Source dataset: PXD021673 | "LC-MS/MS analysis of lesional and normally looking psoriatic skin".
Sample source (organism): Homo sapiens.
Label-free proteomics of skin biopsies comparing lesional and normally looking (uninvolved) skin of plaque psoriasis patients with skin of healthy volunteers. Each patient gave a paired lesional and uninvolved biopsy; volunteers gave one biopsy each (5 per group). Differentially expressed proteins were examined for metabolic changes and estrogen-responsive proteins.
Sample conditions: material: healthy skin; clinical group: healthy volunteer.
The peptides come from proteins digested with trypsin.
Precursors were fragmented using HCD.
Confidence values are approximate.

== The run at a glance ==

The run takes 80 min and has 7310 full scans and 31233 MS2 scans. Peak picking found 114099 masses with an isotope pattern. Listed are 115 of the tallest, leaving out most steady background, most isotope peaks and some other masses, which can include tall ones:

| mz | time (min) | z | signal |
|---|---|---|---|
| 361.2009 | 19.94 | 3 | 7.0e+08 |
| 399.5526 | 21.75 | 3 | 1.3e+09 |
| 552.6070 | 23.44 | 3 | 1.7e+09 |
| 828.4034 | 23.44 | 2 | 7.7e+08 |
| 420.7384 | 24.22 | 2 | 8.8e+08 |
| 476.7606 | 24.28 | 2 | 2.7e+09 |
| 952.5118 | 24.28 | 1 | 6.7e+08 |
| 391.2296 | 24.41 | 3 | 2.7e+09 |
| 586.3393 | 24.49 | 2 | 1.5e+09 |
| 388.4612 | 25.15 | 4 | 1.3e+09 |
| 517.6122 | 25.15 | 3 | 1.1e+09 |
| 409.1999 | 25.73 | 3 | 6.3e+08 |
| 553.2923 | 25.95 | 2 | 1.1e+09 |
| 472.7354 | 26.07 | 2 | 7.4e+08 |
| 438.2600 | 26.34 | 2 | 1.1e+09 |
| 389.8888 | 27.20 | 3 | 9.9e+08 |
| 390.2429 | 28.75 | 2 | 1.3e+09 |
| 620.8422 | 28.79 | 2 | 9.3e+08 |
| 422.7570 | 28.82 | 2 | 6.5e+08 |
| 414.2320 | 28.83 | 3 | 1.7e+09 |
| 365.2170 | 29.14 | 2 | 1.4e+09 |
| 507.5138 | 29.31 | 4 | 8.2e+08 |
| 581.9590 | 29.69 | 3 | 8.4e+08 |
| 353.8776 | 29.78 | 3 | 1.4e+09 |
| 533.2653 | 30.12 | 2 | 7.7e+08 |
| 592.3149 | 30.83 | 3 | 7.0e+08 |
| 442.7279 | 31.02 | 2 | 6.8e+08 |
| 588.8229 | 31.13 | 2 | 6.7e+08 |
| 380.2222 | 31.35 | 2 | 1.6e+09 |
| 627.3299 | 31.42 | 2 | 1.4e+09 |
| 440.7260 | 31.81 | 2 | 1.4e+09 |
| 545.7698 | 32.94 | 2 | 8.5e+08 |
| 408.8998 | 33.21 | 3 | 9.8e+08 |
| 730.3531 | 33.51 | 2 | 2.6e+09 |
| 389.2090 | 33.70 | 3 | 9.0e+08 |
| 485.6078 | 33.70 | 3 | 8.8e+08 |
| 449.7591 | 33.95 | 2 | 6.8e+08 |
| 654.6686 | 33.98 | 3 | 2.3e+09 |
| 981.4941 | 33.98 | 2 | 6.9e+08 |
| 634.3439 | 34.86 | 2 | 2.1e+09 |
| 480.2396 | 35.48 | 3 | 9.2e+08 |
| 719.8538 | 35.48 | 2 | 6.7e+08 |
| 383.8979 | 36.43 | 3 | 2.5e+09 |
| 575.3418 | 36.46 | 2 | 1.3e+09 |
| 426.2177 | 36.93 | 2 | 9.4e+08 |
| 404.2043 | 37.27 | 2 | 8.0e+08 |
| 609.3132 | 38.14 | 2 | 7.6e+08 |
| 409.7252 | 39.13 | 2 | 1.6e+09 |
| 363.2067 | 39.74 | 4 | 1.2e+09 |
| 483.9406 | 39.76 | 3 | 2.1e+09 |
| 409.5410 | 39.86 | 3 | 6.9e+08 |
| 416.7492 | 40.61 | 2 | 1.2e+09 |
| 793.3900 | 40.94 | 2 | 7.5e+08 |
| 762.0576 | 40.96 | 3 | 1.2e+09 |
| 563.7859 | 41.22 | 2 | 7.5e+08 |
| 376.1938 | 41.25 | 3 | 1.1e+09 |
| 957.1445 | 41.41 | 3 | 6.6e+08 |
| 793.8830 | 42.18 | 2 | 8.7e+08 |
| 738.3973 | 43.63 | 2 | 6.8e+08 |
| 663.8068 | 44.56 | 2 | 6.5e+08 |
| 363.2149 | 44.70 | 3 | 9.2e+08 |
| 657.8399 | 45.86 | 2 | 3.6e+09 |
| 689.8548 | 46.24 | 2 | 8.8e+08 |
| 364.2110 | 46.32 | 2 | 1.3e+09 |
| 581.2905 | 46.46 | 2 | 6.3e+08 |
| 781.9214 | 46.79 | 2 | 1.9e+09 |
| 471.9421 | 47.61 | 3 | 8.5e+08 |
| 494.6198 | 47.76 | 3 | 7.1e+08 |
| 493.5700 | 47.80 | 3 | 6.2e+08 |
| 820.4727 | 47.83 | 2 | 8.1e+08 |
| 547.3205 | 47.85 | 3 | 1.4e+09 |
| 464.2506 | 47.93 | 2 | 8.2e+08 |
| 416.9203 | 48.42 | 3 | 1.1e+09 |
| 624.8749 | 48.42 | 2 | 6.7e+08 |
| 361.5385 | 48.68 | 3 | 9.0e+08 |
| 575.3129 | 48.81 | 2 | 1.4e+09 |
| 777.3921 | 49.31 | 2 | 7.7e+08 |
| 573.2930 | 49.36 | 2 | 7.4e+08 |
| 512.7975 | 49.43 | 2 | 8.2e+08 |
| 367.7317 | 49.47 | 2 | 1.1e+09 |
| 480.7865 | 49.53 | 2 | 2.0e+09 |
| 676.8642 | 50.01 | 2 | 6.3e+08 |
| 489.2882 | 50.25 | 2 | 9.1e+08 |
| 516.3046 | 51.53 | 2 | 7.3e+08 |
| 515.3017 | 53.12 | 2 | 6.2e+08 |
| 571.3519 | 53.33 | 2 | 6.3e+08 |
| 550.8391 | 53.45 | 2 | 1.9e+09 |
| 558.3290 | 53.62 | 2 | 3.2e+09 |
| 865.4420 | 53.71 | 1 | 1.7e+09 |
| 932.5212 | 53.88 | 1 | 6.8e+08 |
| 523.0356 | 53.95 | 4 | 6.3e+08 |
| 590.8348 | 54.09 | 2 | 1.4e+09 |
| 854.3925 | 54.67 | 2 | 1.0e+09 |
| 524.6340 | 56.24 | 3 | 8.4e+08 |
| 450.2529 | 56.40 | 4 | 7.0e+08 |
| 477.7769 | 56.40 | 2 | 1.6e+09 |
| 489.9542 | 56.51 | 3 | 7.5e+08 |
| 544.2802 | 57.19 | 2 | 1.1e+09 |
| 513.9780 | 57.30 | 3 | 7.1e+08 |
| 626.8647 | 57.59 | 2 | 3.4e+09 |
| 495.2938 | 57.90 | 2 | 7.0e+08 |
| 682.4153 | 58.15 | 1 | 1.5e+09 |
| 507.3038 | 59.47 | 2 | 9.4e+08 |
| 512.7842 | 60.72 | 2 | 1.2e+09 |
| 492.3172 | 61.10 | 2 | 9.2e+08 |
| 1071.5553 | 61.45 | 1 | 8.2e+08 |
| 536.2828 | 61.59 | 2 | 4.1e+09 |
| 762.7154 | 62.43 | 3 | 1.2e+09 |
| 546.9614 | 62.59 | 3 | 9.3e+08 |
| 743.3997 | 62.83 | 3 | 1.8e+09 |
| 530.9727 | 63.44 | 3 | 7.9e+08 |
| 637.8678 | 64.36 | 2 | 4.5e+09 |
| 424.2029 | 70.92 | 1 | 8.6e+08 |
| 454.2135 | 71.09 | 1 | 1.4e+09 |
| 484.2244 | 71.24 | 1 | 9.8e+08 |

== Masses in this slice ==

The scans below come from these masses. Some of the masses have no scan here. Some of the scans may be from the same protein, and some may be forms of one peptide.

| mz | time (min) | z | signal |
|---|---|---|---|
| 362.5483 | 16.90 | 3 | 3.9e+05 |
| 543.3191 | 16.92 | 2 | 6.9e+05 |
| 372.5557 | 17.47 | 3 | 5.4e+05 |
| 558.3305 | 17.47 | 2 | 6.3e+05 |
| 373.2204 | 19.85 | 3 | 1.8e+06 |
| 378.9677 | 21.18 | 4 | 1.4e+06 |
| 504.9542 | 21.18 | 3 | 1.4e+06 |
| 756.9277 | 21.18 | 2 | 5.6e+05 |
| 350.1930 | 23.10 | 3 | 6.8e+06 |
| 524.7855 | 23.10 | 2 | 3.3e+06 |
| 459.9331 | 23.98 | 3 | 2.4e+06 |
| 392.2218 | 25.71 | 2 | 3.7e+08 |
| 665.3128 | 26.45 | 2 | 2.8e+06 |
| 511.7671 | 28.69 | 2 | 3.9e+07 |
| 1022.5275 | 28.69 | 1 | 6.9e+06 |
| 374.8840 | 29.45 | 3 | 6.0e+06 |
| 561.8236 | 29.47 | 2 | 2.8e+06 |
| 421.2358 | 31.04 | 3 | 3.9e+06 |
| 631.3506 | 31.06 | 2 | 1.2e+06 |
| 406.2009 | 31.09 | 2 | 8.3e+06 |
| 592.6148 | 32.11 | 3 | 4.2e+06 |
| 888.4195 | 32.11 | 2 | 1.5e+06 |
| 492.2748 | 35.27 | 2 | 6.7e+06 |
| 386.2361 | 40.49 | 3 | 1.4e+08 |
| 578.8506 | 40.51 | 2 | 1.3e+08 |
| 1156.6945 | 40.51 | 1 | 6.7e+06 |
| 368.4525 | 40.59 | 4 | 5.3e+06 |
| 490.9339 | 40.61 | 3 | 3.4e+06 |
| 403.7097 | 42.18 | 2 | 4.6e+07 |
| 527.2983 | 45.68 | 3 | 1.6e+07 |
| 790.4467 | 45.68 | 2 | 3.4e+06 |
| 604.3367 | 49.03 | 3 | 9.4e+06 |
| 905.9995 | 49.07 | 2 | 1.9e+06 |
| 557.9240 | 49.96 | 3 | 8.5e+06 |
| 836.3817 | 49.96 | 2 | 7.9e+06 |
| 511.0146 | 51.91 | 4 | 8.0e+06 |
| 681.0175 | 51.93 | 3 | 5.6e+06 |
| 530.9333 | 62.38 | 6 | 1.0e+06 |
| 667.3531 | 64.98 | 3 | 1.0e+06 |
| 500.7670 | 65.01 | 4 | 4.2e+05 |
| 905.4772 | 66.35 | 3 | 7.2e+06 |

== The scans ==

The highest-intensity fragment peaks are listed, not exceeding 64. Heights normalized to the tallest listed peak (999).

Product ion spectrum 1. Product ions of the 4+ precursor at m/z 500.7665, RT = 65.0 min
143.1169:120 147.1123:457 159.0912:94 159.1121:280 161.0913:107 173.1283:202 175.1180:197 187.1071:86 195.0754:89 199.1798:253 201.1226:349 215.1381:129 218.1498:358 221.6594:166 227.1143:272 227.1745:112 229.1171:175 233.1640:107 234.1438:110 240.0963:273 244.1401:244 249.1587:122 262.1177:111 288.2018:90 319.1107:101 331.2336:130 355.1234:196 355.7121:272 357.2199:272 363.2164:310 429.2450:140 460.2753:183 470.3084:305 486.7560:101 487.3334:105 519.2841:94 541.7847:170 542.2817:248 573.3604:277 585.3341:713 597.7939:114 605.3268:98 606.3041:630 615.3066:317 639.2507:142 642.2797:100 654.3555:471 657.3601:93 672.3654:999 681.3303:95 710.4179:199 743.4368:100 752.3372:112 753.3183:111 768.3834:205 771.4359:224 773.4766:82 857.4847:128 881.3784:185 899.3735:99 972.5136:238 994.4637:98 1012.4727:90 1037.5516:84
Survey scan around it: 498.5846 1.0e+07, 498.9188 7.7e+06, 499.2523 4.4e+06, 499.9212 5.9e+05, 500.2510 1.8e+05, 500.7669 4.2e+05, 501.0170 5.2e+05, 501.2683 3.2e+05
Peak identities:
y1 +K	147.11
y2 +A	218.15
y3 +I	331.23
y4 +E	460.28
y5 +L	573.36
y6 +H	710.42
y6(2+)	355.71
y7 +F	857.48
y7(2+)	429.25
y8 +D	972.51
y8(2+)	486.76
y10(2+) +EQ	615.31
b2 +SR	244.14
b3 +L	357.22
b4 +L	470.31
b5 +D	585.33
b6 +S	672.37
b7 +V	771.44
y2-17	201.12
y9-18(2+)	541.78
y10-18(2+)	606.30
b2-17	227.11
b6-18	654.36
a7	743.44
internal SV-28	159.11
internal SV	187.11
internal LL-28	199.18
internal LL	227.17
internal LD	229.12
Best candidate: SRLLDSVEQDFHLEIAK (prob. 99%)

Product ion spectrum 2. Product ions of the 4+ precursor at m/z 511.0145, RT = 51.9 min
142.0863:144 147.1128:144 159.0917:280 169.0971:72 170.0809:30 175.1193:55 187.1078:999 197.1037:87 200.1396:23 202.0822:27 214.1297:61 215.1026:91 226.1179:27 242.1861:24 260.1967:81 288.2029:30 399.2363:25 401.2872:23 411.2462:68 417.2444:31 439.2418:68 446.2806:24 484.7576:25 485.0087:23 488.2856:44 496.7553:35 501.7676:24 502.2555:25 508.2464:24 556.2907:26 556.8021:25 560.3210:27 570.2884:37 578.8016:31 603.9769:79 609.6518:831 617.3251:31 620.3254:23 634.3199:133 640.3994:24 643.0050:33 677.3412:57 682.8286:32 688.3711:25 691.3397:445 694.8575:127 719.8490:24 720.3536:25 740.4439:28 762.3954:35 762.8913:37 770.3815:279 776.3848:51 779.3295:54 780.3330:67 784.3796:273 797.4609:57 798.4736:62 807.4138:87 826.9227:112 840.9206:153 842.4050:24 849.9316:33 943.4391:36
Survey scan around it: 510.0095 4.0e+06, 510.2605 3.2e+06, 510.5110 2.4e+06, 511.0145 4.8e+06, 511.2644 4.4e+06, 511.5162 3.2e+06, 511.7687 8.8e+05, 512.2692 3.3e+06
Peak identities:
y1 +K	147.11
y2 +L	260.20
y3 +W	446.28
y4 +N	560.32
y5 +Q	688.37
y11(2+)	694.86
y15(3+)	609.65
b2 +DV	215.10
b8	807.41
b12(2+)	677.34
y2-18	242.19
b5-17	508.25
a2	187.11
internal GR	214.13
internal PQ	226.12
internal GRPQ	439.24
immonium W	159.09
Best candidate: DVGRPQPGRENFQNWLK (prob. 99%)

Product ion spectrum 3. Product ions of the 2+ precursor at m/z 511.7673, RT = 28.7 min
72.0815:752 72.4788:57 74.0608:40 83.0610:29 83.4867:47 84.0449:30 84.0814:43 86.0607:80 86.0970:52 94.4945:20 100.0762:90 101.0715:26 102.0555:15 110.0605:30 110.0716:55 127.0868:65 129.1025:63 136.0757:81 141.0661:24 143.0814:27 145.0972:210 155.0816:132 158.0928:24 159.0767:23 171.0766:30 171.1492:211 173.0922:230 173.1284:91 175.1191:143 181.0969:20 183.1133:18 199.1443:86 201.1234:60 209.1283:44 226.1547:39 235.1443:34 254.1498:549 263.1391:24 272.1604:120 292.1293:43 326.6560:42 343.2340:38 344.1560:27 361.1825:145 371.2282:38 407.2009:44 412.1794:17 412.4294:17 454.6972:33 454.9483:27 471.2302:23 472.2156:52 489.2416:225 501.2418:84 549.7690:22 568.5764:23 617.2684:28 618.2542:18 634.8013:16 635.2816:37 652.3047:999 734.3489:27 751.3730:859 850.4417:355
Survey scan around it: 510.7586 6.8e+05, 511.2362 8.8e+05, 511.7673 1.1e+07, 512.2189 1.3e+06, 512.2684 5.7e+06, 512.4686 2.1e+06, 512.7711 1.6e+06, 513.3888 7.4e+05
Peak identities:
y1 +R	175.12
y3 +GE	361.18
y4 +Q	489.24
y5 +Y	652.30
y5(2+)	326.66
y6 +V	751.37
y7 +V	850.44
b2 +AT	173.09
b3 +V	272.16
b4 +V	371.23
y1-17	158.09
y3-17	344.16
y4-18	471.23
y4-17	472.22
y5-17	635.28
y6-17	734.35
b2-18	155.08
b3-18	254.15
a2	145.10
a4	343.23
internal VV-28	171.15
internal TV-28	173.13
internal TV-18	183.11
internal VV	199.14
internal TV	201.12
internal VY-28	235.14
internal VY	263.14
internal YQ	292.13
immonium V	72.08
immonium T	74.06
immonium E-18	84.04
immonium Q	101.07
immonium E	102.06
immonium Y	136.08
Best candidate: ATVVYQGER (prob. 99%)

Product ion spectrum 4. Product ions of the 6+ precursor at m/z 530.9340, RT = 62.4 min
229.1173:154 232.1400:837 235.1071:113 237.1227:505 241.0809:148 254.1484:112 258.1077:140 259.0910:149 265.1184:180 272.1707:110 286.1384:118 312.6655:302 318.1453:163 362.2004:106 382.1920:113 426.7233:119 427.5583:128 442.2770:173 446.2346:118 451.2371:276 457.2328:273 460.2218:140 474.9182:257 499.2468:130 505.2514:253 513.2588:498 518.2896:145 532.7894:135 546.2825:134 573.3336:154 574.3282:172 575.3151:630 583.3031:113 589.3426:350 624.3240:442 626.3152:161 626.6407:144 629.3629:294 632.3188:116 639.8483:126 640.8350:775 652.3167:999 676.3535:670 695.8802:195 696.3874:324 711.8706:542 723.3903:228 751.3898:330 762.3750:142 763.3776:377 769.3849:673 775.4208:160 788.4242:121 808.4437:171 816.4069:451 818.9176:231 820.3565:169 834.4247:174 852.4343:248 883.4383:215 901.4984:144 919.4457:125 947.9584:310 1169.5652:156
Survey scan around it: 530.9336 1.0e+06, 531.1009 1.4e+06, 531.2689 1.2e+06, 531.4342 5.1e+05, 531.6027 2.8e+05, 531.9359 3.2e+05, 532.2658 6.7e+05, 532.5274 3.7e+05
Peak identities:
y2 +GR	232.14
y4 +VD	446.23
y5 +K	574.33
y7 +PH	808.44
y9(2+) +AR	518.29
y10(2+) +N	575.32
y11(2+) +M	640.84
y11(3+)	427.56
y12(2+) +A	676.35
y12(3+)	451.24
y13(2+) +A	711.87
y13(3+)	474.92
y14(2+) +D	769.38
y14(3+)	513.26
y15(2+) +V	818.92
y15(3+)	546.28
y16(2+) +E	883.44
y17(2+) +E	947.96
b5	505.25
b6 +F	652.32
b7 +V	751.39
b8 +T	852.43
b8(2+)	426.72
b8-18	834.42
b9-18(2+)	499.25
b11-18	1169.57
a6	624.32
a7	723.39
internal VE	229.12
internal YA	235.11
internal TY-28	237.12
internal EE-18	241.08
internal DAA	258.11
internal EE	259.09
internal TY	265.12
internal VDA	286.14
Best candidate: SRGFGFVTYATVEEVDAAMNARPHKVDGR (prob. 99%)

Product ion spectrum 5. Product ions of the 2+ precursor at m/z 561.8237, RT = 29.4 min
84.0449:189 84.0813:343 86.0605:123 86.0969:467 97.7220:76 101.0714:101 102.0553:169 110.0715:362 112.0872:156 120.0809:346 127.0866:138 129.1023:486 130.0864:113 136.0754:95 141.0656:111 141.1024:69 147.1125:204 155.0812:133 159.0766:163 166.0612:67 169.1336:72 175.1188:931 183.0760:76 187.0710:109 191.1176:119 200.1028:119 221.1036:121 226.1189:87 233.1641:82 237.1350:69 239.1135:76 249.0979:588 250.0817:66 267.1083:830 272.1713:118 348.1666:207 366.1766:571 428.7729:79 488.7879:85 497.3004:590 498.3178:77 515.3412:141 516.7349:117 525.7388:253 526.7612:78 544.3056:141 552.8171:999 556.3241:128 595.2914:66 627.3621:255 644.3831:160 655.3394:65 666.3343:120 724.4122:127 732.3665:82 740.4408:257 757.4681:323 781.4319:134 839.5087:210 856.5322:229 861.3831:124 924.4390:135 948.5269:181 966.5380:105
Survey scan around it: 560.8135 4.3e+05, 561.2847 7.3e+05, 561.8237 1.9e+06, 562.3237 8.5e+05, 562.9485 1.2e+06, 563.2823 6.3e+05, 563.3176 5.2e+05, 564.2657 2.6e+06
Peak identities:
y1 +R	175.12
y4 +ALR	515.34
y5 +E	644.38
y6 +I	757.47
y7 +V	856.53
y7(2+)	428.77
y8(2+) +H	497.30
b2 +EH	267.11
b3 +V	366.18
b8	948.53
y4-17	498.32
y5-17	627.36
y6-17	740.44
y7-17	839.51
y8-17(2+)	488.79
b2-18	249.10
b3-18	348.17
a1	102.06
a2	239.11
parent-18(2+)	552.82
internal HV	237.14
immonium E-18	84.04
immonium L/I	86.10
immonium H	110.07
immonium R-17	112.09
Best candidate: EHVIEALRR (prob. 99%)

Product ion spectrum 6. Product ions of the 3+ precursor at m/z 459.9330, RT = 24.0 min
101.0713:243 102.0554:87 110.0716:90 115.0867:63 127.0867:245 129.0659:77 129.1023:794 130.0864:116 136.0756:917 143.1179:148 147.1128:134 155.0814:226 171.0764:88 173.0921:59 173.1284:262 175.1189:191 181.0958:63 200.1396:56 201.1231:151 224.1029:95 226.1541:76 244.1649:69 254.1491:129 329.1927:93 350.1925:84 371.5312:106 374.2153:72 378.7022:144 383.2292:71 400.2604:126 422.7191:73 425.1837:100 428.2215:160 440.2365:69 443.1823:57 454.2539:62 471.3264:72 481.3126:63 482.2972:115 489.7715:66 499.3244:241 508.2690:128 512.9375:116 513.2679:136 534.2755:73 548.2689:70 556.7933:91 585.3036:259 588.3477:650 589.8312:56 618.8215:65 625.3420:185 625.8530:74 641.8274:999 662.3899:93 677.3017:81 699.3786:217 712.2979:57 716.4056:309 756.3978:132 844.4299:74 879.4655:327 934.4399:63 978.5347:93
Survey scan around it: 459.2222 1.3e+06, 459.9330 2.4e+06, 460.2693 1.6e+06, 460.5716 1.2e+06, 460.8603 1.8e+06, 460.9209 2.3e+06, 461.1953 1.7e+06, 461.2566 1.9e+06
Peak identities:
y1 +K	147.11
y5	588.35
y6 +Q	716.41
y7 +Y	879.47
y7(2+)	440.24
y8 +V	978.53
y8(2+)	489.77
y10(2+) +TV	589.83
y11(2+) +A	625.34
b2 +KA	200.14
b4 +TV	400.26
b5 +V	499.32
b6 +Y	662.39
y1-18	129.10
y1-17	130.09
y6-17	699.38
y6-17(2+)	350.19
b4-17	383.23
b5-18	481.31
b5-17	482.30
a5	471.33
parent-17(3+)	454.25
immonium Q	101.07
immonium E	102.06
immonium Y	136.08
Best candidate: KATVVYQGERVK (prob. 99%)

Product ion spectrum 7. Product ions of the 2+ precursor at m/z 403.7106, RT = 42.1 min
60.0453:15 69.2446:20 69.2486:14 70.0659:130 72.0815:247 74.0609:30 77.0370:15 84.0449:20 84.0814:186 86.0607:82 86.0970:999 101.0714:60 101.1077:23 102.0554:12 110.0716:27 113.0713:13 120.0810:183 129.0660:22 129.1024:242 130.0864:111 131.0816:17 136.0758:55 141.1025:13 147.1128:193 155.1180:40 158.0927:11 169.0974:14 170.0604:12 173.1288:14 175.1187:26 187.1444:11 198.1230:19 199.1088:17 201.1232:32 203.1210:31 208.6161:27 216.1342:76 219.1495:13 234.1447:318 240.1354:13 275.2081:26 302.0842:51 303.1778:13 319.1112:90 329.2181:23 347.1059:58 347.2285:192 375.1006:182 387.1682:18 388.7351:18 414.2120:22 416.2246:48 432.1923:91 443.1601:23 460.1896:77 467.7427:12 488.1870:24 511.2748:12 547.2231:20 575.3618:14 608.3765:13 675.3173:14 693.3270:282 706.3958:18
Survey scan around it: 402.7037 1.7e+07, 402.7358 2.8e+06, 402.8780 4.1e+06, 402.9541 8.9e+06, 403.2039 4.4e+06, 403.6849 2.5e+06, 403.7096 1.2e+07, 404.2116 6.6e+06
Peak identities: none
Best candidate: unknown

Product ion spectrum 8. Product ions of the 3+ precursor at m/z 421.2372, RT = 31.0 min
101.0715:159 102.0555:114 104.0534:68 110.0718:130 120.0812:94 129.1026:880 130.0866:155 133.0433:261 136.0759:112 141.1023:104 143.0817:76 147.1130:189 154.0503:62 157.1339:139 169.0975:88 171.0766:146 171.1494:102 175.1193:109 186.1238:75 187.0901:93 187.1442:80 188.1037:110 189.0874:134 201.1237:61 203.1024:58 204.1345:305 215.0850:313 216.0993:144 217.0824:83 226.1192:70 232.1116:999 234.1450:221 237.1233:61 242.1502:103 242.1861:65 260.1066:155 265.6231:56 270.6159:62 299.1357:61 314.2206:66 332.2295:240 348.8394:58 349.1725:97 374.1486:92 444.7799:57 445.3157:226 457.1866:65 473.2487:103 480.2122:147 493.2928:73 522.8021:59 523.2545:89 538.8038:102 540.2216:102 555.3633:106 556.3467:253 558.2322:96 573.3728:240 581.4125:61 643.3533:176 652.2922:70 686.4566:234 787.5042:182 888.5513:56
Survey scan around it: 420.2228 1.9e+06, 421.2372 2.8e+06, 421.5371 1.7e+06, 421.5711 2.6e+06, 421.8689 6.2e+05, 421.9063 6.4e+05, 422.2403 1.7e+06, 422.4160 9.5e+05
Peak identities:
y1 +K	147.11
y2 +G	204.13
y3 +K	332.23
y4 +I	445.32
y5 +Q	573.37
y6 +L	686.46
y7 +T	787.50
y8 +T	888.55
y8(2+)	444.78
b2 +C[Carbamidomethyl]V	260.11
b3 +N	374.15
y1-18	129.10
y1-17	130.09
y2-18	186.12
y3-18	314.22
y5-17	556.35
y9-17(2+)	493.29
b4-18	457.19
b5-18	558.23
a1	133.04
a2	232.11
internal NT-28	188.10
internal TT	203.10
internal NT	216.10
internal LQ	242.15
internal IK	242.19
immonium Q	101.07
Best candidate: C[Carbamidomethyl]VNTTLQIKGK (prob. 99%)

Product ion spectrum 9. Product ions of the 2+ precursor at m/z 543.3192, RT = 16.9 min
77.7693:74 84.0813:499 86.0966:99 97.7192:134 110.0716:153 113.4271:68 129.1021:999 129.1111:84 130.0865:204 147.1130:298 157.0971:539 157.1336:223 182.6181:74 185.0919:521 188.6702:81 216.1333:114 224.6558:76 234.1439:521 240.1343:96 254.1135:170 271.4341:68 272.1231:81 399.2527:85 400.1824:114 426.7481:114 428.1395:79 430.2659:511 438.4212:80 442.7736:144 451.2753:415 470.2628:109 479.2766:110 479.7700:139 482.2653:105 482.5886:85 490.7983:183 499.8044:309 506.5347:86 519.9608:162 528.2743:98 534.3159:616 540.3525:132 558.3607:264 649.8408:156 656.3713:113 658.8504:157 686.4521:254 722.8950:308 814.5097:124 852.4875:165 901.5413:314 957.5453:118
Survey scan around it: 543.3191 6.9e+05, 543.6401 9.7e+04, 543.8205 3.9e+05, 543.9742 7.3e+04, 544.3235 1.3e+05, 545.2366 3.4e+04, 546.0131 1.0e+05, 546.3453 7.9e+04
Peak identities:
y1 +K	147.11
y2 +S	234.14
y4 +PV	430.27
y5 +K	558.36
y6 +K	686.45
y7 +Q	814.51
y8 +S	901.54
y8(2+)	451.28
y9(2+) +P	499.80
b2 +SP	185.09
b3 +S	272.12
b4 +Q	400.18
b5 +K	528.27
b6 +K	656.37
b8 +PV	852.49
b8(2+)	426.75
b9(2+) +S	470.26
y1-18	129.10
y1-17	130.09
y2-18	216.13
y5-18	540.35
y7-17(2+)	399.25
y9-18(2+)	490.80
b3-18	254.11
a2	157.10
parent-18(2+)	534.32
immonium K-17	84.08
Best candidate: SPSQKKPVSK (prob. 99%)

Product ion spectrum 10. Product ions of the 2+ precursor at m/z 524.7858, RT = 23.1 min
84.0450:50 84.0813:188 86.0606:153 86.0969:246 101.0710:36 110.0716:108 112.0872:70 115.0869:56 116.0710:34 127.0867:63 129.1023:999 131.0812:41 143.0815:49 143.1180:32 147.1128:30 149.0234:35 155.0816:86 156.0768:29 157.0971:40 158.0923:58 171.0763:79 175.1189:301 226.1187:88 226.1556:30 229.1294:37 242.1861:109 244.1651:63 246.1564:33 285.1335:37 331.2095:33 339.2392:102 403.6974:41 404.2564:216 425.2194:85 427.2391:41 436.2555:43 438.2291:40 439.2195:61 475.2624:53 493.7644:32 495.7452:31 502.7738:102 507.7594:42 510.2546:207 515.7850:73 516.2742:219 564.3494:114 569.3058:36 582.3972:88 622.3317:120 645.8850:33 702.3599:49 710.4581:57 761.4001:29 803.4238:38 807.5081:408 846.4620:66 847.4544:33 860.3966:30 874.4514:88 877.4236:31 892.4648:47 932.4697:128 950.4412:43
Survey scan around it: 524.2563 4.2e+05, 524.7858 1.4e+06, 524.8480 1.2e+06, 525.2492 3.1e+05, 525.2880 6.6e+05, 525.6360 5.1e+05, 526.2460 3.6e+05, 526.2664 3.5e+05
Peak identities:
y1 +R	175.12
y2 +A	246.16
y4 +QT	475.26
y5 +F	622.33
y7 +NR	892.46
b2 +VG	157.10
b4 +NR	427.24
b6 +FQ	702.36
b7 +T	803.42
b8 +A	874.45
y1-17	158.09
y2-17	229.13
y6-17	761.40
y7-17(2+)	438.23
y8-17	932.47
a2	129.10
a8	846.46
parent-18(2+)	515.79
parent-17(2+)	516.27
immonium Q-17	84.05
immonium Q	101.07
immonium R-17	112.09
Best candidate: VGNRFQTAR (prob. 99%)

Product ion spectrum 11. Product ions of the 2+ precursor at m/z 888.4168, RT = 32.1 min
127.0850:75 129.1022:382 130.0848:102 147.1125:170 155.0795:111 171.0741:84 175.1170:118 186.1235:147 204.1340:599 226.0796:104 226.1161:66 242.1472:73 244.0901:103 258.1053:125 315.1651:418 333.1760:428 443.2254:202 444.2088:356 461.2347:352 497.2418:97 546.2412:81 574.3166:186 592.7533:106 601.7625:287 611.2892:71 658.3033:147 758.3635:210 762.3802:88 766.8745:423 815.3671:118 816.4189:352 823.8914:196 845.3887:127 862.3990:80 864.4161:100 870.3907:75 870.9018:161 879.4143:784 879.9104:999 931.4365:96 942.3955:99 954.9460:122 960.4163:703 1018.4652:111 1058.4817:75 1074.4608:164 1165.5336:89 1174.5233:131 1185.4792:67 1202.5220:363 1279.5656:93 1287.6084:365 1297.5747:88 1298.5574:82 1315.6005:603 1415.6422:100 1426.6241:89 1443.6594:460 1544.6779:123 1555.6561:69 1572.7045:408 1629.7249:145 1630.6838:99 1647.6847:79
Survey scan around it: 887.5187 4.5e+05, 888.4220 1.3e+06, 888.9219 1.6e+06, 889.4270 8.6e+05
Peak identities:
y1 +K	147.11
y2 +G	204.13
y3 +E	333.18
y4 +Q	461.23
y5 +L	574.32
y7 +NQ	816.42
y13(2+)	766.87
y14(2+) +N	823.89
b2 +EN	244.09
b4 +PR	497.24
b5 +N	611.29
b6 +F	758.36
b7 +S	845.39
b8 +D	960.42
b9 +N	1074.46
b10 +Q	1202.52
b10(2+)	601.76
b11 +L	1315.60
b11(2+)	658.30
b12 +Q	1443.66
b13 +E	1572.70
b14 +G	1629.72
b14(2+)	815.37
y1-18	129.10
y1-17	130.08
y2-18	186.12
y3-18	315.17
y4-18	443.23
y4-17	444.21
b2-18	226.08
b10-17	1185.48
b10-18(2+)	592.75
b12-17	1426.62
a10	1174.52
a11	1287.61
parent-18(2+)	879.41
parent-17(2+)	879.91
internal QL	242.15
Best candidate: ENPRNFSDNQLQEGK (prob. 99%)

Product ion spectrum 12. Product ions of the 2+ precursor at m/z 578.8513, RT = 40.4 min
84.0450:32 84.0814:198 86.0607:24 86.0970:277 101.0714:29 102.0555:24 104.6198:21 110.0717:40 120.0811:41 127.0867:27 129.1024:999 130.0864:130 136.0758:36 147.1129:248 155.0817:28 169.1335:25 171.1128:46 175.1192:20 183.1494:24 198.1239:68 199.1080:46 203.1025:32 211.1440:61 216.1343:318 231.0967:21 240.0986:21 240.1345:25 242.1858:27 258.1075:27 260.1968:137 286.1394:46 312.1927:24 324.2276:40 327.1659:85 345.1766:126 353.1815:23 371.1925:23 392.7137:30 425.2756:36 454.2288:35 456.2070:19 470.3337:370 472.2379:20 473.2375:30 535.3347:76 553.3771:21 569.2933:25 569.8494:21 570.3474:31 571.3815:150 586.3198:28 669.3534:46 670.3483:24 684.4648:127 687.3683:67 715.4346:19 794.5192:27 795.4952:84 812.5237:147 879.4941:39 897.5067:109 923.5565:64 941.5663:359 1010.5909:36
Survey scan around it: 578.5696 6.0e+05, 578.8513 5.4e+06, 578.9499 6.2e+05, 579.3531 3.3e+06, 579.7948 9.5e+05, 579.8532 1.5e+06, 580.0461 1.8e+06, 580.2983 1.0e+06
Peak identities:
y1 +K	147.11
y2 +I	260.20
y4 +PL	470.33
y5 +T	571.38
y6 +L	684.46
y7 +Q	812.52
y8 +E	941.57
y9(2+) +K	535.33
b2 +SK	216.13
b3 +E	345.18
b4 +Q	473.24
b5 +L	586.32
b6 +T	687.37
b7(2+) +P	392.71
b8 +L	897.51
b9 +I	1010.59
y1-18	129.10
y1-17	130.09
y2-18	242.19
y7-18	794.52
y7-17	795.50
y8-18	923.56
b2-18	198.12
b2-17	199.11
b3-18	327.17
b4-17	456.21
b5-17	569.29
b6-18	669.35
b8-18	879.49
parent-18(2+)	569.85
internal PL-28	183.15
internal PL	211.14
internal EQ-18	240.10
internal EQ	258.11
internal LTP	312.19
internal PLI	324.23
internal EQL-18	353.18
internal EQL	371.19
internal LTPL	425.28
internal EQLT	472.24
immonium E-18	84.05
immonium K-17	84.08
immonium L/I	86.10
immonium Q	101.07
immonium E	102.06
Best candidate: SKEQLTPLIK (prob. 99%)

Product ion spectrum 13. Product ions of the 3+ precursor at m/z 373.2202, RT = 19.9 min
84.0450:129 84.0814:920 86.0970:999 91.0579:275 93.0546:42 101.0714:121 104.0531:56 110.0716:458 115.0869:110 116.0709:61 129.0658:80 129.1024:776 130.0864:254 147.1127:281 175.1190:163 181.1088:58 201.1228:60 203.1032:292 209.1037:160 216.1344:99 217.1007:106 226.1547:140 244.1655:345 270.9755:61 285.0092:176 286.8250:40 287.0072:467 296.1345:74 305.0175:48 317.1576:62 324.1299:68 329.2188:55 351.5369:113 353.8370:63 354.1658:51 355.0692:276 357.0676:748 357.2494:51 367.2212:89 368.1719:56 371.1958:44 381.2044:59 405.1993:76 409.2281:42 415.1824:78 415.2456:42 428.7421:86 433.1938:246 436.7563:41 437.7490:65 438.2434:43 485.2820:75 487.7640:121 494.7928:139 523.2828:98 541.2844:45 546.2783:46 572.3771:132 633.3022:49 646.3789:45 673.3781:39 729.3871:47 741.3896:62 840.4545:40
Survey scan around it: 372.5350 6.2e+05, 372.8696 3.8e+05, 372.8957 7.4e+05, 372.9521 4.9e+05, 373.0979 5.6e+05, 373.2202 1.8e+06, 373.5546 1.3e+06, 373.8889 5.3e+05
Peak identities:
y1 +K	147.11
y2 +P	244.17
y3 +L	357.25
y5 +SK	572.38
b2 +HA	209.10
b3 +S	296.13
b4 +H	433.19
b4(2+)	217.10
b5 +I	546.28
b6(2+) +S	317.16
b7(2+) +K	381.20
b8(2+) +L	437.75
y1-18	129.10
y1-17	130.09
y2-18	226.15
b4-18	415.18
b8-18(2+)	428.74
a2	181.11
a4	405.20
parent-18(3+)	367.22
internal ISK	329.22
immonium K-17	84.08
immonium L/I	86.10
immonium H	110.07
Best candidate: HASHISKLPK (prob. 99%)

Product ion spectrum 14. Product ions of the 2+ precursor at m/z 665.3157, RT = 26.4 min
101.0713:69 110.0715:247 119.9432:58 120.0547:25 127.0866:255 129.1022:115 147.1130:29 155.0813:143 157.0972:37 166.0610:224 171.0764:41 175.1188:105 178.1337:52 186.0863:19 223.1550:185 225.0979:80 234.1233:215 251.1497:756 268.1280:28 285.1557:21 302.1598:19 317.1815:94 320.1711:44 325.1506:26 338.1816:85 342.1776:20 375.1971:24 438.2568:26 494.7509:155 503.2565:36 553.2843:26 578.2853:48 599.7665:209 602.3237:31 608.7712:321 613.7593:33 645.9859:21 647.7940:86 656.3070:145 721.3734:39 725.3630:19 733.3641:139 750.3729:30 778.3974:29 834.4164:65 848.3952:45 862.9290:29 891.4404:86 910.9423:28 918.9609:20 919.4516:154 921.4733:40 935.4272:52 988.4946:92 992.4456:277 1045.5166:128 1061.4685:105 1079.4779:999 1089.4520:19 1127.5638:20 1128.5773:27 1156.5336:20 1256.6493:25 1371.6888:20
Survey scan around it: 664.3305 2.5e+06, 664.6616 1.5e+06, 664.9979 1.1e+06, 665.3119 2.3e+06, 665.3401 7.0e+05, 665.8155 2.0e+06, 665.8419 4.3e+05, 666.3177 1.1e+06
Peak identities: none
Best candidate: unassigned

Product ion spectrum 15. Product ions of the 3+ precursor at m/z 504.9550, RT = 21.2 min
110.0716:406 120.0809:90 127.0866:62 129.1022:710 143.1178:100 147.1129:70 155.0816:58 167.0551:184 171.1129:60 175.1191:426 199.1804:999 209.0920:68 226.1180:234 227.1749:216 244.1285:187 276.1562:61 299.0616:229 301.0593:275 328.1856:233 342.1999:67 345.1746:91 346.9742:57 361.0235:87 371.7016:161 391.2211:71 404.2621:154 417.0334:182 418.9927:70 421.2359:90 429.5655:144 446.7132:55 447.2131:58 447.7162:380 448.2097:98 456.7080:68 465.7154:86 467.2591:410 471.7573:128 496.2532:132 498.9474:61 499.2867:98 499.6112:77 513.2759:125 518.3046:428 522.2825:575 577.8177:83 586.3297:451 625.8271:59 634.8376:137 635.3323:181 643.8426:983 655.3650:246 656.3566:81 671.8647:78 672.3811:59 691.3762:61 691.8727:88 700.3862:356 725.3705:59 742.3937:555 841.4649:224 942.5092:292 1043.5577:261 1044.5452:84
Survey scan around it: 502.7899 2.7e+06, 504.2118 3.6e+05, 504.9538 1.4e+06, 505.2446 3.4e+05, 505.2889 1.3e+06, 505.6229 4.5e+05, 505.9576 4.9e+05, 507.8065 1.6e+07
Peak identities:
y1 +R	175.12
y3 +TK	404.26
y4 +N	518.30
y5 +H	655.37
y5(2+)	328.19
y6 +S	742.39
y6(2+)	371.70
y7 +V	841.46
y7(2+)	421.24
y8 +T	942.51
y8(2+)	471.76
y9 +T	1043.56
y9(2+)	522.28
y10(2+) +K	586.33
y10(3+)	391.22
y11(2+) +D	643.84
y11(3+)	429.57
y12(2+) +L	700.39
y12(3+)	467.26
b2 +LL	227.17
b3 +D	342.20
y6-17	725.37
y9-18(2+)	513.28
y10-17(2+)	577.82
y11-18(2+)	634.84
y11-17(2+)	635.33
y12-18(2+)	691.38
y12-17(2+)	691.87
a2	199.18
parent-18(3+)	498.95
internal DK	244.13
internal DKT	345.17
immonium H	110.07
parent-18(3+)+i	499.29
Best candidate: LLDKTTVSHNTKR (prob. 99%)

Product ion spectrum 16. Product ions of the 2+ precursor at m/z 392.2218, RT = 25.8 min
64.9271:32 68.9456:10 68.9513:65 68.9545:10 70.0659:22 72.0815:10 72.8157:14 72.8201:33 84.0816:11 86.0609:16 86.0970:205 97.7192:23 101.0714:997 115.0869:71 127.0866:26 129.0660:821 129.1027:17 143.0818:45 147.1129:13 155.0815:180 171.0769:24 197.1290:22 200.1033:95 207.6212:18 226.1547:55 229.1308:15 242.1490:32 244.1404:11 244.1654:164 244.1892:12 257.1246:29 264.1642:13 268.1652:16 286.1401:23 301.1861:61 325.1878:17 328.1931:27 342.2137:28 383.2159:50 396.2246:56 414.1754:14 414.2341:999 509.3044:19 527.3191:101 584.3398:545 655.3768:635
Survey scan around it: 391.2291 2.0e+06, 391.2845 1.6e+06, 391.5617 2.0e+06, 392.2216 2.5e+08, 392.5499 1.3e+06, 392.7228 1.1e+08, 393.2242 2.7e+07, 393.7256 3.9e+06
Peak identities:
y1 +K	147.11
y2 +P	244.17
y3 +G	301.19
y7	655.38
y7(2+)	328.19
b2 +GA	129.07
y1-18	129.10
y2-18	226.15
y5-18(2+)	242.15
a2	101.07
parent-18(2+)	383.22
internal PG-28	127.09
internal PG	155.08
internal APGV	325.19
immonium P	70.07
immonium V	72.08
immonium K-17	84.08
Best candidate: GAPGVTGPK (prob. 35%); or anything else (prob. 65%)

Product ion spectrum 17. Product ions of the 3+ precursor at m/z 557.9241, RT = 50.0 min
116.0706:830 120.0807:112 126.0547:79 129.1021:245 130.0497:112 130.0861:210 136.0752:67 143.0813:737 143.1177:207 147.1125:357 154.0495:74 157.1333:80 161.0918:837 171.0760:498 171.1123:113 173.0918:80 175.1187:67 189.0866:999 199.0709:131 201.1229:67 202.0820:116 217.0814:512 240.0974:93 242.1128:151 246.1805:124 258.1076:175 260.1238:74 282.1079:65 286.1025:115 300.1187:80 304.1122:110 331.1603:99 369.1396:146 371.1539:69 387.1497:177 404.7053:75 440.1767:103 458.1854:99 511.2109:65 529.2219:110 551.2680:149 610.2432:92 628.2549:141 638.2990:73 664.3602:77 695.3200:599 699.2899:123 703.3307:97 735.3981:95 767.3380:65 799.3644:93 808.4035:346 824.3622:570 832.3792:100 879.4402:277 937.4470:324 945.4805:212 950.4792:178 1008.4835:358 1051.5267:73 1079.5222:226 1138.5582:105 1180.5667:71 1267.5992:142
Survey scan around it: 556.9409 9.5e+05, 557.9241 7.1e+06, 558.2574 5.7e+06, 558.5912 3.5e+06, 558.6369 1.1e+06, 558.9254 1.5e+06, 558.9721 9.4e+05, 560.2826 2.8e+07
Peak identities:
y1 +K	147.11
y2 +V	246.18
y4 +C[Glutathione]L	767.34
y5 +G	824.36
y6 +L	937.45
y7 +A	1008.48
y8 +A	1079.52
y9 +T	1180.57
y10 +S	1267.60
b2 +ST	189.09
y1-18	129.10
y1-17	130.09
b2-18	171.08
b3-18	258.11
b4-18	387.15
a2	161.09
internal STA-18	242.11
internal STA	260.12
internal SES-18	286.10
internal SES	304.11
internal STAA	331.16
Best candidate: STSESTAALGC[Glutathione]LVK (prob. 85%); or anything else (prob. 15%)

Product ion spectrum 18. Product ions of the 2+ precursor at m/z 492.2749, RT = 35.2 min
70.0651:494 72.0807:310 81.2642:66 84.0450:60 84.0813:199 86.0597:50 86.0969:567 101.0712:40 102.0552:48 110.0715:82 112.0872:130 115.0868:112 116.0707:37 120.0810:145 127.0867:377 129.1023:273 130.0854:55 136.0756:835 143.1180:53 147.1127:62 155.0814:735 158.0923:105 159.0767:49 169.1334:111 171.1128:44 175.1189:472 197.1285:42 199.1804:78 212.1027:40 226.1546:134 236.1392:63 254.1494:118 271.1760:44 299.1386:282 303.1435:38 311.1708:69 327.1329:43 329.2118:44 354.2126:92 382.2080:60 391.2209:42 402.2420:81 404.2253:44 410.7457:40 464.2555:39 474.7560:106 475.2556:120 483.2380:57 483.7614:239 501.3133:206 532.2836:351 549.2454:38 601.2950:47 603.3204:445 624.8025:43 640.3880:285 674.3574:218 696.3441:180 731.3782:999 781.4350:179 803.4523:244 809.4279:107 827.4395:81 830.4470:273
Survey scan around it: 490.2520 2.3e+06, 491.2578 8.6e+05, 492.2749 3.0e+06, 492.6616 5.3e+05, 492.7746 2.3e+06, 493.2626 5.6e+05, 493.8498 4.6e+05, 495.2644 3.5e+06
Peak identities:
y1 +R	175.12
y3 +NL	402.24
y4 +V	501.31
y5(2+) +R	329.21
y6(2+) +Y	410.75
b2 +YY	327.13
b3 +R	483.24
b5 +VN	696.34
b6 +L	809.43
y1-17	158.09
y2-17	271.18
y5-17	640.39
y6-17	803.45
a2	299.14
a6	781.44
parent-17(2+)	483.76
immonium V	72.08
immonium L/I	86.10
immonium R-17	112.09
immonium Y	136.08
Best candidate: YYRVNLR (prob. 99%)

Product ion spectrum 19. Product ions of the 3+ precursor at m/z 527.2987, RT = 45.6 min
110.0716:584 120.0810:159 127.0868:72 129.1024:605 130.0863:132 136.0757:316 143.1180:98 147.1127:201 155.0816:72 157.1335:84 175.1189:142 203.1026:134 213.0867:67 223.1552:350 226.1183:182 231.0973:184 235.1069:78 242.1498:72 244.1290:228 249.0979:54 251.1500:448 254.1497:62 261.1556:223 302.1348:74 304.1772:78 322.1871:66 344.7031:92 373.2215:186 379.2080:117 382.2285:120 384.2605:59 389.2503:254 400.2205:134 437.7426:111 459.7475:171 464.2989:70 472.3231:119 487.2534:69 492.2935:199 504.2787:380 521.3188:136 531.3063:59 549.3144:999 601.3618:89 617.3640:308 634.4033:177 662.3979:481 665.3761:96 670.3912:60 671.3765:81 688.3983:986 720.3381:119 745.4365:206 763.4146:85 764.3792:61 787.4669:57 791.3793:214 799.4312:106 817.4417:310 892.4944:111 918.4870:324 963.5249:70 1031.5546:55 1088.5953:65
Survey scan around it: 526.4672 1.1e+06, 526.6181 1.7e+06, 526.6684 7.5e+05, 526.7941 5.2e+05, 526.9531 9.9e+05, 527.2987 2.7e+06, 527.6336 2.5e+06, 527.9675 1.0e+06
Peak identities:
y1 +K	147.11
y2 +N	261.16
y3 +K	389.25
y4 +D	504.28
y5 +I	617.36
y6 +A	688.40
y6(2+)	344.70
y7 +E	817.44
y8 +T	918.49
y8(2+)	459.75
y10 +GL	1088.60
y13(2+) +AGL	665.38
b2 +HL	251.15
b3 +A	322.19
b4 +G	379.21
b5 +L	492.29
b6 +G	549.31
b7 +L	662.40
b8(2+) +T	382.23
b9 +E	892.49
b10 +A	963.52
y1-18	129.10
y1-17	130.09
y2-17	244.13
y4-17	487.25
y6-18	670.39
y6-17	671.38
y7-18	799.43
y7-18(2+)	400.22
b3-18	304.18
b6-18	531.31
b8-18	745.44
b8-18(2+)	373.22
b9-18(2+)	437.74
a2	223.16
a5	464.30
a6	521.32
a7	634.40
internal TE-28	203.10
internal TE-18	213.09
internal TE	231.10
internal LAG	242.15
internal TEA	302.13
immonium H	110.07
Best candidate: HLAGLGLTEAIDKNK (prob. 99%)

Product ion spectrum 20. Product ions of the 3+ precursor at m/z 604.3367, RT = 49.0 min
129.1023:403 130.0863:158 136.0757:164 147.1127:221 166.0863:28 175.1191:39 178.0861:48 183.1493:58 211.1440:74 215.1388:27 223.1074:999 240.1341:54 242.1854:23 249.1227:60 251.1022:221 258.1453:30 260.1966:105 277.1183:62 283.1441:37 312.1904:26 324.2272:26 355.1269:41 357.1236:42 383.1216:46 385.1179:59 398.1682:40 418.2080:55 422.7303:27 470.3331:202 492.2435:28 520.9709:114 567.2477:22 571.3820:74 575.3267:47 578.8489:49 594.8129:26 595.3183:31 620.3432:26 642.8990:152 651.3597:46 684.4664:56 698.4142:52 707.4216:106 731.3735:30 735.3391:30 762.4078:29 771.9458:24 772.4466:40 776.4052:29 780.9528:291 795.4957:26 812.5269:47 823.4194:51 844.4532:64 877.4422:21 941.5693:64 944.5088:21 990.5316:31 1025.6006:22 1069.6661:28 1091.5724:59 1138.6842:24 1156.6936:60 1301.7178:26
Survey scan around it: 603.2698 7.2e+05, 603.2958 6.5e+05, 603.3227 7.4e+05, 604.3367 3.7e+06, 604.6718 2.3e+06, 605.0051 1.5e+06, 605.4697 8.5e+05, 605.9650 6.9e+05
Compared with scan 12, this peptide measures about 654.30 Da heavier. Recurring here: scan 12's y1, y2, y4, y5, y6, y7 and y8.
Peak identities:
y1 +K	147.11
y2 +I	260.20
y4 +PL	470.33
y5 +T	571.38
y6 +L	684.47
y7 +Q	812.53
y8 +E	941.57
y9 +K	1069.67
y10 +S	1156.69
y10(2+)	578.85
y11(2+) +K	642.90
y12(2+) +E	707.42
y13(2+) +F	780.95
y13(3+)	520.97
y14(3+) +Y	575.33
b2 +SY	251.10
b3 +F	398.17
b13(2+)	776.41
y1-18	129.10
y1-17	130.09
y2-18	242.19
y7-17	795.50
y10-18	1138.68
y12-18(2+)	698.41
y13-18(2+)	771.95
y13-17(2+)	772.45
a2	223.11
internal PL-28	183.15
internal PL	211.14
internal LT	215.14
internal EK-18	240.13
internal FE-28	249.12
internal EK	258.15
internal FE	277.12
internal LTP	312.19
internal PLI	324.23
internal FEKS	492.24
immonium Y	136.08
Best candidate: SYFEKSKEQLTPLIK (prob. 99%)

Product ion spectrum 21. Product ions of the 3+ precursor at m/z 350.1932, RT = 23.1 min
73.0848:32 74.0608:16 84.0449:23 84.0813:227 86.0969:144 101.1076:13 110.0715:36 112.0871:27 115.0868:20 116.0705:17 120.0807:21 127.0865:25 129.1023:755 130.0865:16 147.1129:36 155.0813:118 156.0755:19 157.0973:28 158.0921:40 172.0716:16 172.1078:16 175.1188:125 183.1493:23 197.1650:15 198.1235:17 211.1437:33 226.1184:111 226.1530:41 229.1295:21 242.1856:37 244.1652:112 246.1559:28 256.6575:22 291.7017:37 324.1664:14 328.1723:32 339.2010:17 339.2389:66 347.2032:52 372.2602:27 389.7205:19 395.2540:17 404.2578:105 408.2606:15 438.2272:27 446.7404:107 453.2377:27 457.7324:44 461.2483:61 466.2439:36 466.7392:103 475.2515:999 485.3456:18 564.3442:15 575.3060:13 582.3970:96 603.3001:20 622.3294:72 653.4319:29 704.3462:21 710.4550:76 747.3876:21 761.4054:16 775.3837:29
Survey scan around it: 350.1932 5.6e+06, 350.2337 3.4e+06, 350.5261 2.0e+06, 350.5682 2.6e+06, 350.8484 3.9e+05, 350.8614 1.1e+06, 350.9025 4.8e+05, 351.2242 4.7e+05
The same neutral mass as scan 10, at another charge and at about the same time. Recurring here: scan 10's b2, y1, y2 and y5.
Peak identities:
y1 +R	175.12
y2 +A	246.16
y3 +T	347.20
y5 +FQ	622.33
y6(2+) +R	389.72
y7(2+) +N	446.74
y8(2+) +G	475.25
b2 +VG	157.10
y1-17	158.09
y2-17	229.13
y6-17	761.41
y7-17(2+)	438.23
y8-18(2+)	466.24
y8-17(2+)	466.74
a2	129.10
internal GN	172.07
internal GNR	328.17
immonium T	74.06
immonium Q-17	84.04
immonium R-17	112.09
immonium F	120.08
Best candidate: VGNRFQTAR (prob. 99%)
Likely co-fragmented peptide: LKPGAPLKPK (3+, m/z 350.23): y1 147.11, b2 242.19, y2 244.17, b3 339.24, y3 372.26, y4 485.35, y5 582.40, y6 653.43, y7 710.46

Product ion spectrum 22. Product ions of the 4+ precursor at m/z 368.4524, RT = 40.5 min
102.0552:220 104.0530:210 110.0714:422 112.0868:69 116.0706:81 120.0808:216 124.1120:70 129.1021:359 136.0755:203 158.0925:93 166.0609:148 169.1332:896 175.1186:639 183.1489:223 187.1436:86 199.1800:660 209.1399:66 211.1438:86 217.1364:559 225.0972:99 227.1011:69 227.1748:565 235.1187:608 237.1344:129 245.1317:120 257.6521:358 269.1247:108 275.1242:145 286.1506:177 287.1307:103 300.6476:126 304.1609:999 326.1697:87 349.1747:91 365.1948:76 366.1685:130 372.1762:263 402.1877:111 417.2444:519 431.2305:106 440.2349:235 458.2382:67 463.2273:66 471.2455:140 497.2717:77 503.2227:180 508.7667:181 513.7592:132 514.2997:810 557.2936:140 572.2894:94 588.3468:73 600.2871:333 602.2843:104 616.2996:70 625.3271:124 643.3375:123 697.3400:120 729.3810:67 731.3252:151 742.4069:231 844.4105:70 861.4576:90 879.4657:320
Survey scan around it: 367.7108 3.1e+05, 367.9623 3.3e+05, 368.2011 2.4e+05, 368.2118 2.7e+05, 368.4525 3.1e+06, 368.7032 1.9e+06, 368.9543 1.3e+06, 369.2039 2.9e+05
Peak identities:
y1 +R	175.12
y2 +E	304.16
y3 +L	417.24
y4 +P	514.30
y4(2+)	257.65
y5 +E	643.34
y6 +V	742.41
y7 +H	879.47
y7(2+)	440.23
y8(2+) +H	508.77
y9(2+) +P	557.29
b2 +IL	227.17
b6	729.38
b6(2+)	365.19
y1-17	158.09
y2-18	286.15
y2-17	287.13
y4-17	497.27
y5-18	625.33
y7-18	861.46
y7-18(2+)	431.23
a2	199.18
internal PL-28	183.15
internal HV-28	209.14
internal PL	211.14
internal LM-28	217.14
internal EP	227.10
internal PH	235.12
internal HV	237.13
internal LM	245.13
internal HH	275.12
internal VEP	326.17
internal PHH	372.18
internal HVEP	463.23
internal PHHV	471.25
internal PHHVE	600.29
internal PHHVEP	697.34
immonium E	102.06
immonium M	104.05
immonium H	110.07
immonium R-17	112.09
Best candidate: ILMPHHVEPLER (prob. 99%)

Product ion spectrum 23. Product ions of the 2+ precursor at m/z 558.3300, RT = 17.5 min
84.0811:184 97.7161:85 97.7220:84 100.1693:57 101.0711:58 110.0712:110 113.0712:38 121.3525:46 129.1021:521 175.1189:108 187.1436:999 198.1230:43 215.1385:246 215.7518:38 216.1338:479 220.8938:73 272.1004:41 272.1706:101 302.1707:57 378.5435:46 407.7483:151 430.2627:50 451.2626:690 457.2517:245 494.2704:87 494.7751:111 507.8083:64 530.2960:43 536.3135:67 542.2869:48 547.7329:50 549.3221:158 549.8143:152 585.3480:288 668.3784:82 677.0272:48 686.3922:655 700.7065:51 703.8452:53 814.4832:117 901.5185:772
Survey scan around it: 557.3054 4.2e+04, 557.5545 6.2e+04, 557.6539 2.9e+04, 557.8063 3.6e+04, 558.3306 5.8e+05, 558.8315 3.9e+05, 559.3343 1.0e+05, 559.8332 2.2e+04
Peak identities:
y1 +R	175.12
y2 +P	272.17
y4 +GQ	457.25
y5 +K	585.35
y6 +T	686.39
y7 +K	814.48
y7(2+)	407.75
y8 +S	901.52
y8(2+)	451.26
y9(2+) +I	507.81
b2 +TI	215.14
b3 +S	302.17
b4 +K	430.26
y6-18	668.38
a2	187.14
parent-18(2+)	549.32
parent-17(2+)	549.81
internal SK-18	198.12
internal SK	216.13
immonium K-17	84.08
immonium Q	101.07
Best candidate: TISKTKGQPR (prob. 99%)

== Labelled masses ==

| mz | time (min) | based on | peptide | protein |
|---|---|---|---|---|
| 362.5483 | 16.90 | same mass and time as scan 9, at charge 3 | SPSQKKPVSK | MACROH2A1 |
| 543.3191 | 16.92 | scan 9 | SPSQKKPVSK | MACROH2A1 |
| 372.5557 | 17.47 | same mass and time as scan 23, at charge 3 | TISKTKGQPR | IGHG2 (or a close relative) |
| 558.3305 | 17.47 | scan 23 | TISKTKGQPR | IGHG2 (or a close relative) |
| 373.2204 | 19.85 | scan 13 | HASHISKLPK | PARP1 |
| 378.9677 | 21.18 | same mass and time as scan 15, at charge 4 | LLDKTTVSHNTKR | CYB5R1 |
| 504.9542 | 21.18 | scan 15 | LLDKTTVSHNTKR | CYB5R1 |
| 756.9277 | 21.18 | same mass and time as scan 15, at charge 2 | LLDKTTVSHNTKR | CYB5R1 |
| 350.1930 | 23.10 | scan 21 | VGNRFQTAR | GLOD4 |
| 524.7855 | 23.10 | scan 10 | VGNRFQTAR | GLOD4 |
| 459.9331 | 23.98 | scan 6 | KATVVYQGERVK | APOH |
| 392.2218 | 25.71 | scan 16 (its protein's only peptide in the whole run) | GAPGVTGPK (only a guess) | COL4A2, if the peptide is right (rests on one peptide) |
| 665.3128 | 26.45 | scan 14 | unassigned | - |
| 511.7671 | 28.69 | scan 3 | ATVVYQGER | APOH |
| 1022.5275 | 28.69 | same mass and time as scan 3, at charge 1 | ATVVYQGER | APOH |
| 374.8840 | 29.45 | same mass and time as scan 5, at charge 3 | EHVIEALRR | RPL10 (or a close relative) |
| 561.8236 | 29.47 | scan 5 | EHVIEALRR | RPL10 (or a close relative) |
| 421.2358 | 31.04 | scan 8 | C[Carbamidomethyl]VNTTLQIKGK | CAP1 |
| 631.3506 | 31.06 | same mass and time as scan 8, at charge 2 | C[Carbamidomethyl]VNTTLQIKGK | CAP1 |
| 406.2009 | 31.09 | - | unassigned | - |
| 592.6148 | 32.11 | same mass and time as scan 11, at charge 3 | ENPRNFSDNQLQEGK | TAGLN2 |
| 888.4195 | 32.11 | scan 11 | ENPRNFSDNQLQEGK | TAGLN2 |
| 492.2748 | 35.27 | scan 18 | YYRVNLR | VTN |
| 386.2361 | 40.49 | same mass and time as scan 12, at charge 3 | SKEQLTPLIK | APOA2 |
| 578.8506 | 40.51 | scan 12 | SKEQLTPLIK | APOA2 |
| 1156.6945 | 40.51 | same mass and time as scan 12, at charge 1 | SKEQLTPLIK | APOA2 |
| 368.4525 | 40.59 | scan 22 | ILMPHHVEPLER | SERPINH1 |
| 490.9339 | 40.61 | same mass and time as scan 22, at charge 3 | ILMPHHVEPLER | SERPINH1 |
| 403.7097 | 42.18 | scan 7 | unassigned | - |
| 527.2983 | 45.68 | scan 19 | HLAGLGLTEAIDKNK | SERPINH1 |
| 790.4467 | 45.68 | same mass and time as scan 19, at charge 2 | HLAGLGLTEAIDKNK | SERPINH1 |
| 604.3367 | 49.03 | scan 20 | SYFEKSKEQLTPLIK | APOA2 |
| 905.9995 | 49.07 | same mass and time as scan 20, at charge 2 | SYFEKSKEQLTPLIK | APOA2 |
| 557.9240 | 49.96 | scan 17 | STSESTAALGC[Glutathione]LVK | IGHG2 (or a close relative) |
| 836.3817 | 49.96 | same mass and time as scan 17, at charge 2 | STSESTAALGC[Glutathione]LVK | IGHG2 (or a close relative) |
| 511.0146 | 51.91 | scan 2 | DVGRPQPGRENFQNWLK | TAGLN2 |
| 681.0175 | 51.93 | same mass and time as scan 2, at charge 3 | DVGRPQPGRENFQNWLK | TAGLN2 |
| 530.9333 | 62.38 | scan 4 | SRGFGFVTYATVEEVDAAMNARPHKVDGR | HNRNPA1 (or a close relative) |
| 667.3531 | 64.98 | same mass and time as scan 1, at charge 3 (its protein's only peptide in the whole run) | SRLLDSVEQDFHLEIAK | TWF2 (rests on one peptide) |
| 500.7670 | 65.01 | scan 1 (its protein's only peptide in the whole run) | SRLLDSVEQDFHLEIAK | TWF2 (rests on one peptide) |
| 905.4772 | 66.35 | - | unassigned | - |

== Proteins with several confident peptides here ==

- Scans 2 and 11: 2 peptides of Transgelin-2 (TAGLN2, P37802). These scans cover residues 41-57 and 157-171 of its 199 residues.
- Scans 3 and 6: 2 peptides of Beta-2-glycoprotein 1 (APOH, P02749). These scans cover residues 270-281 of its 345 residues.
- Scans 12 and 20: 2 peptides of Apolipoprotein A-II (APOA2, P02652). These scans cover residues 63-77 of its 100 residues.
- Scans 17 and 23: 2 peptides of Immunoglobulin heavy constant gamma 2 (IGHG2, P01859). These scans cover residues 17-30 and 214-223 of its 395 residues. Each could also come from a close relative.
- Scans 19 and 22: 2 peptides of Serpin H1 (SERPINH1, P50454). These scans cover residues 269-280 and 320-334 of its 418 residues.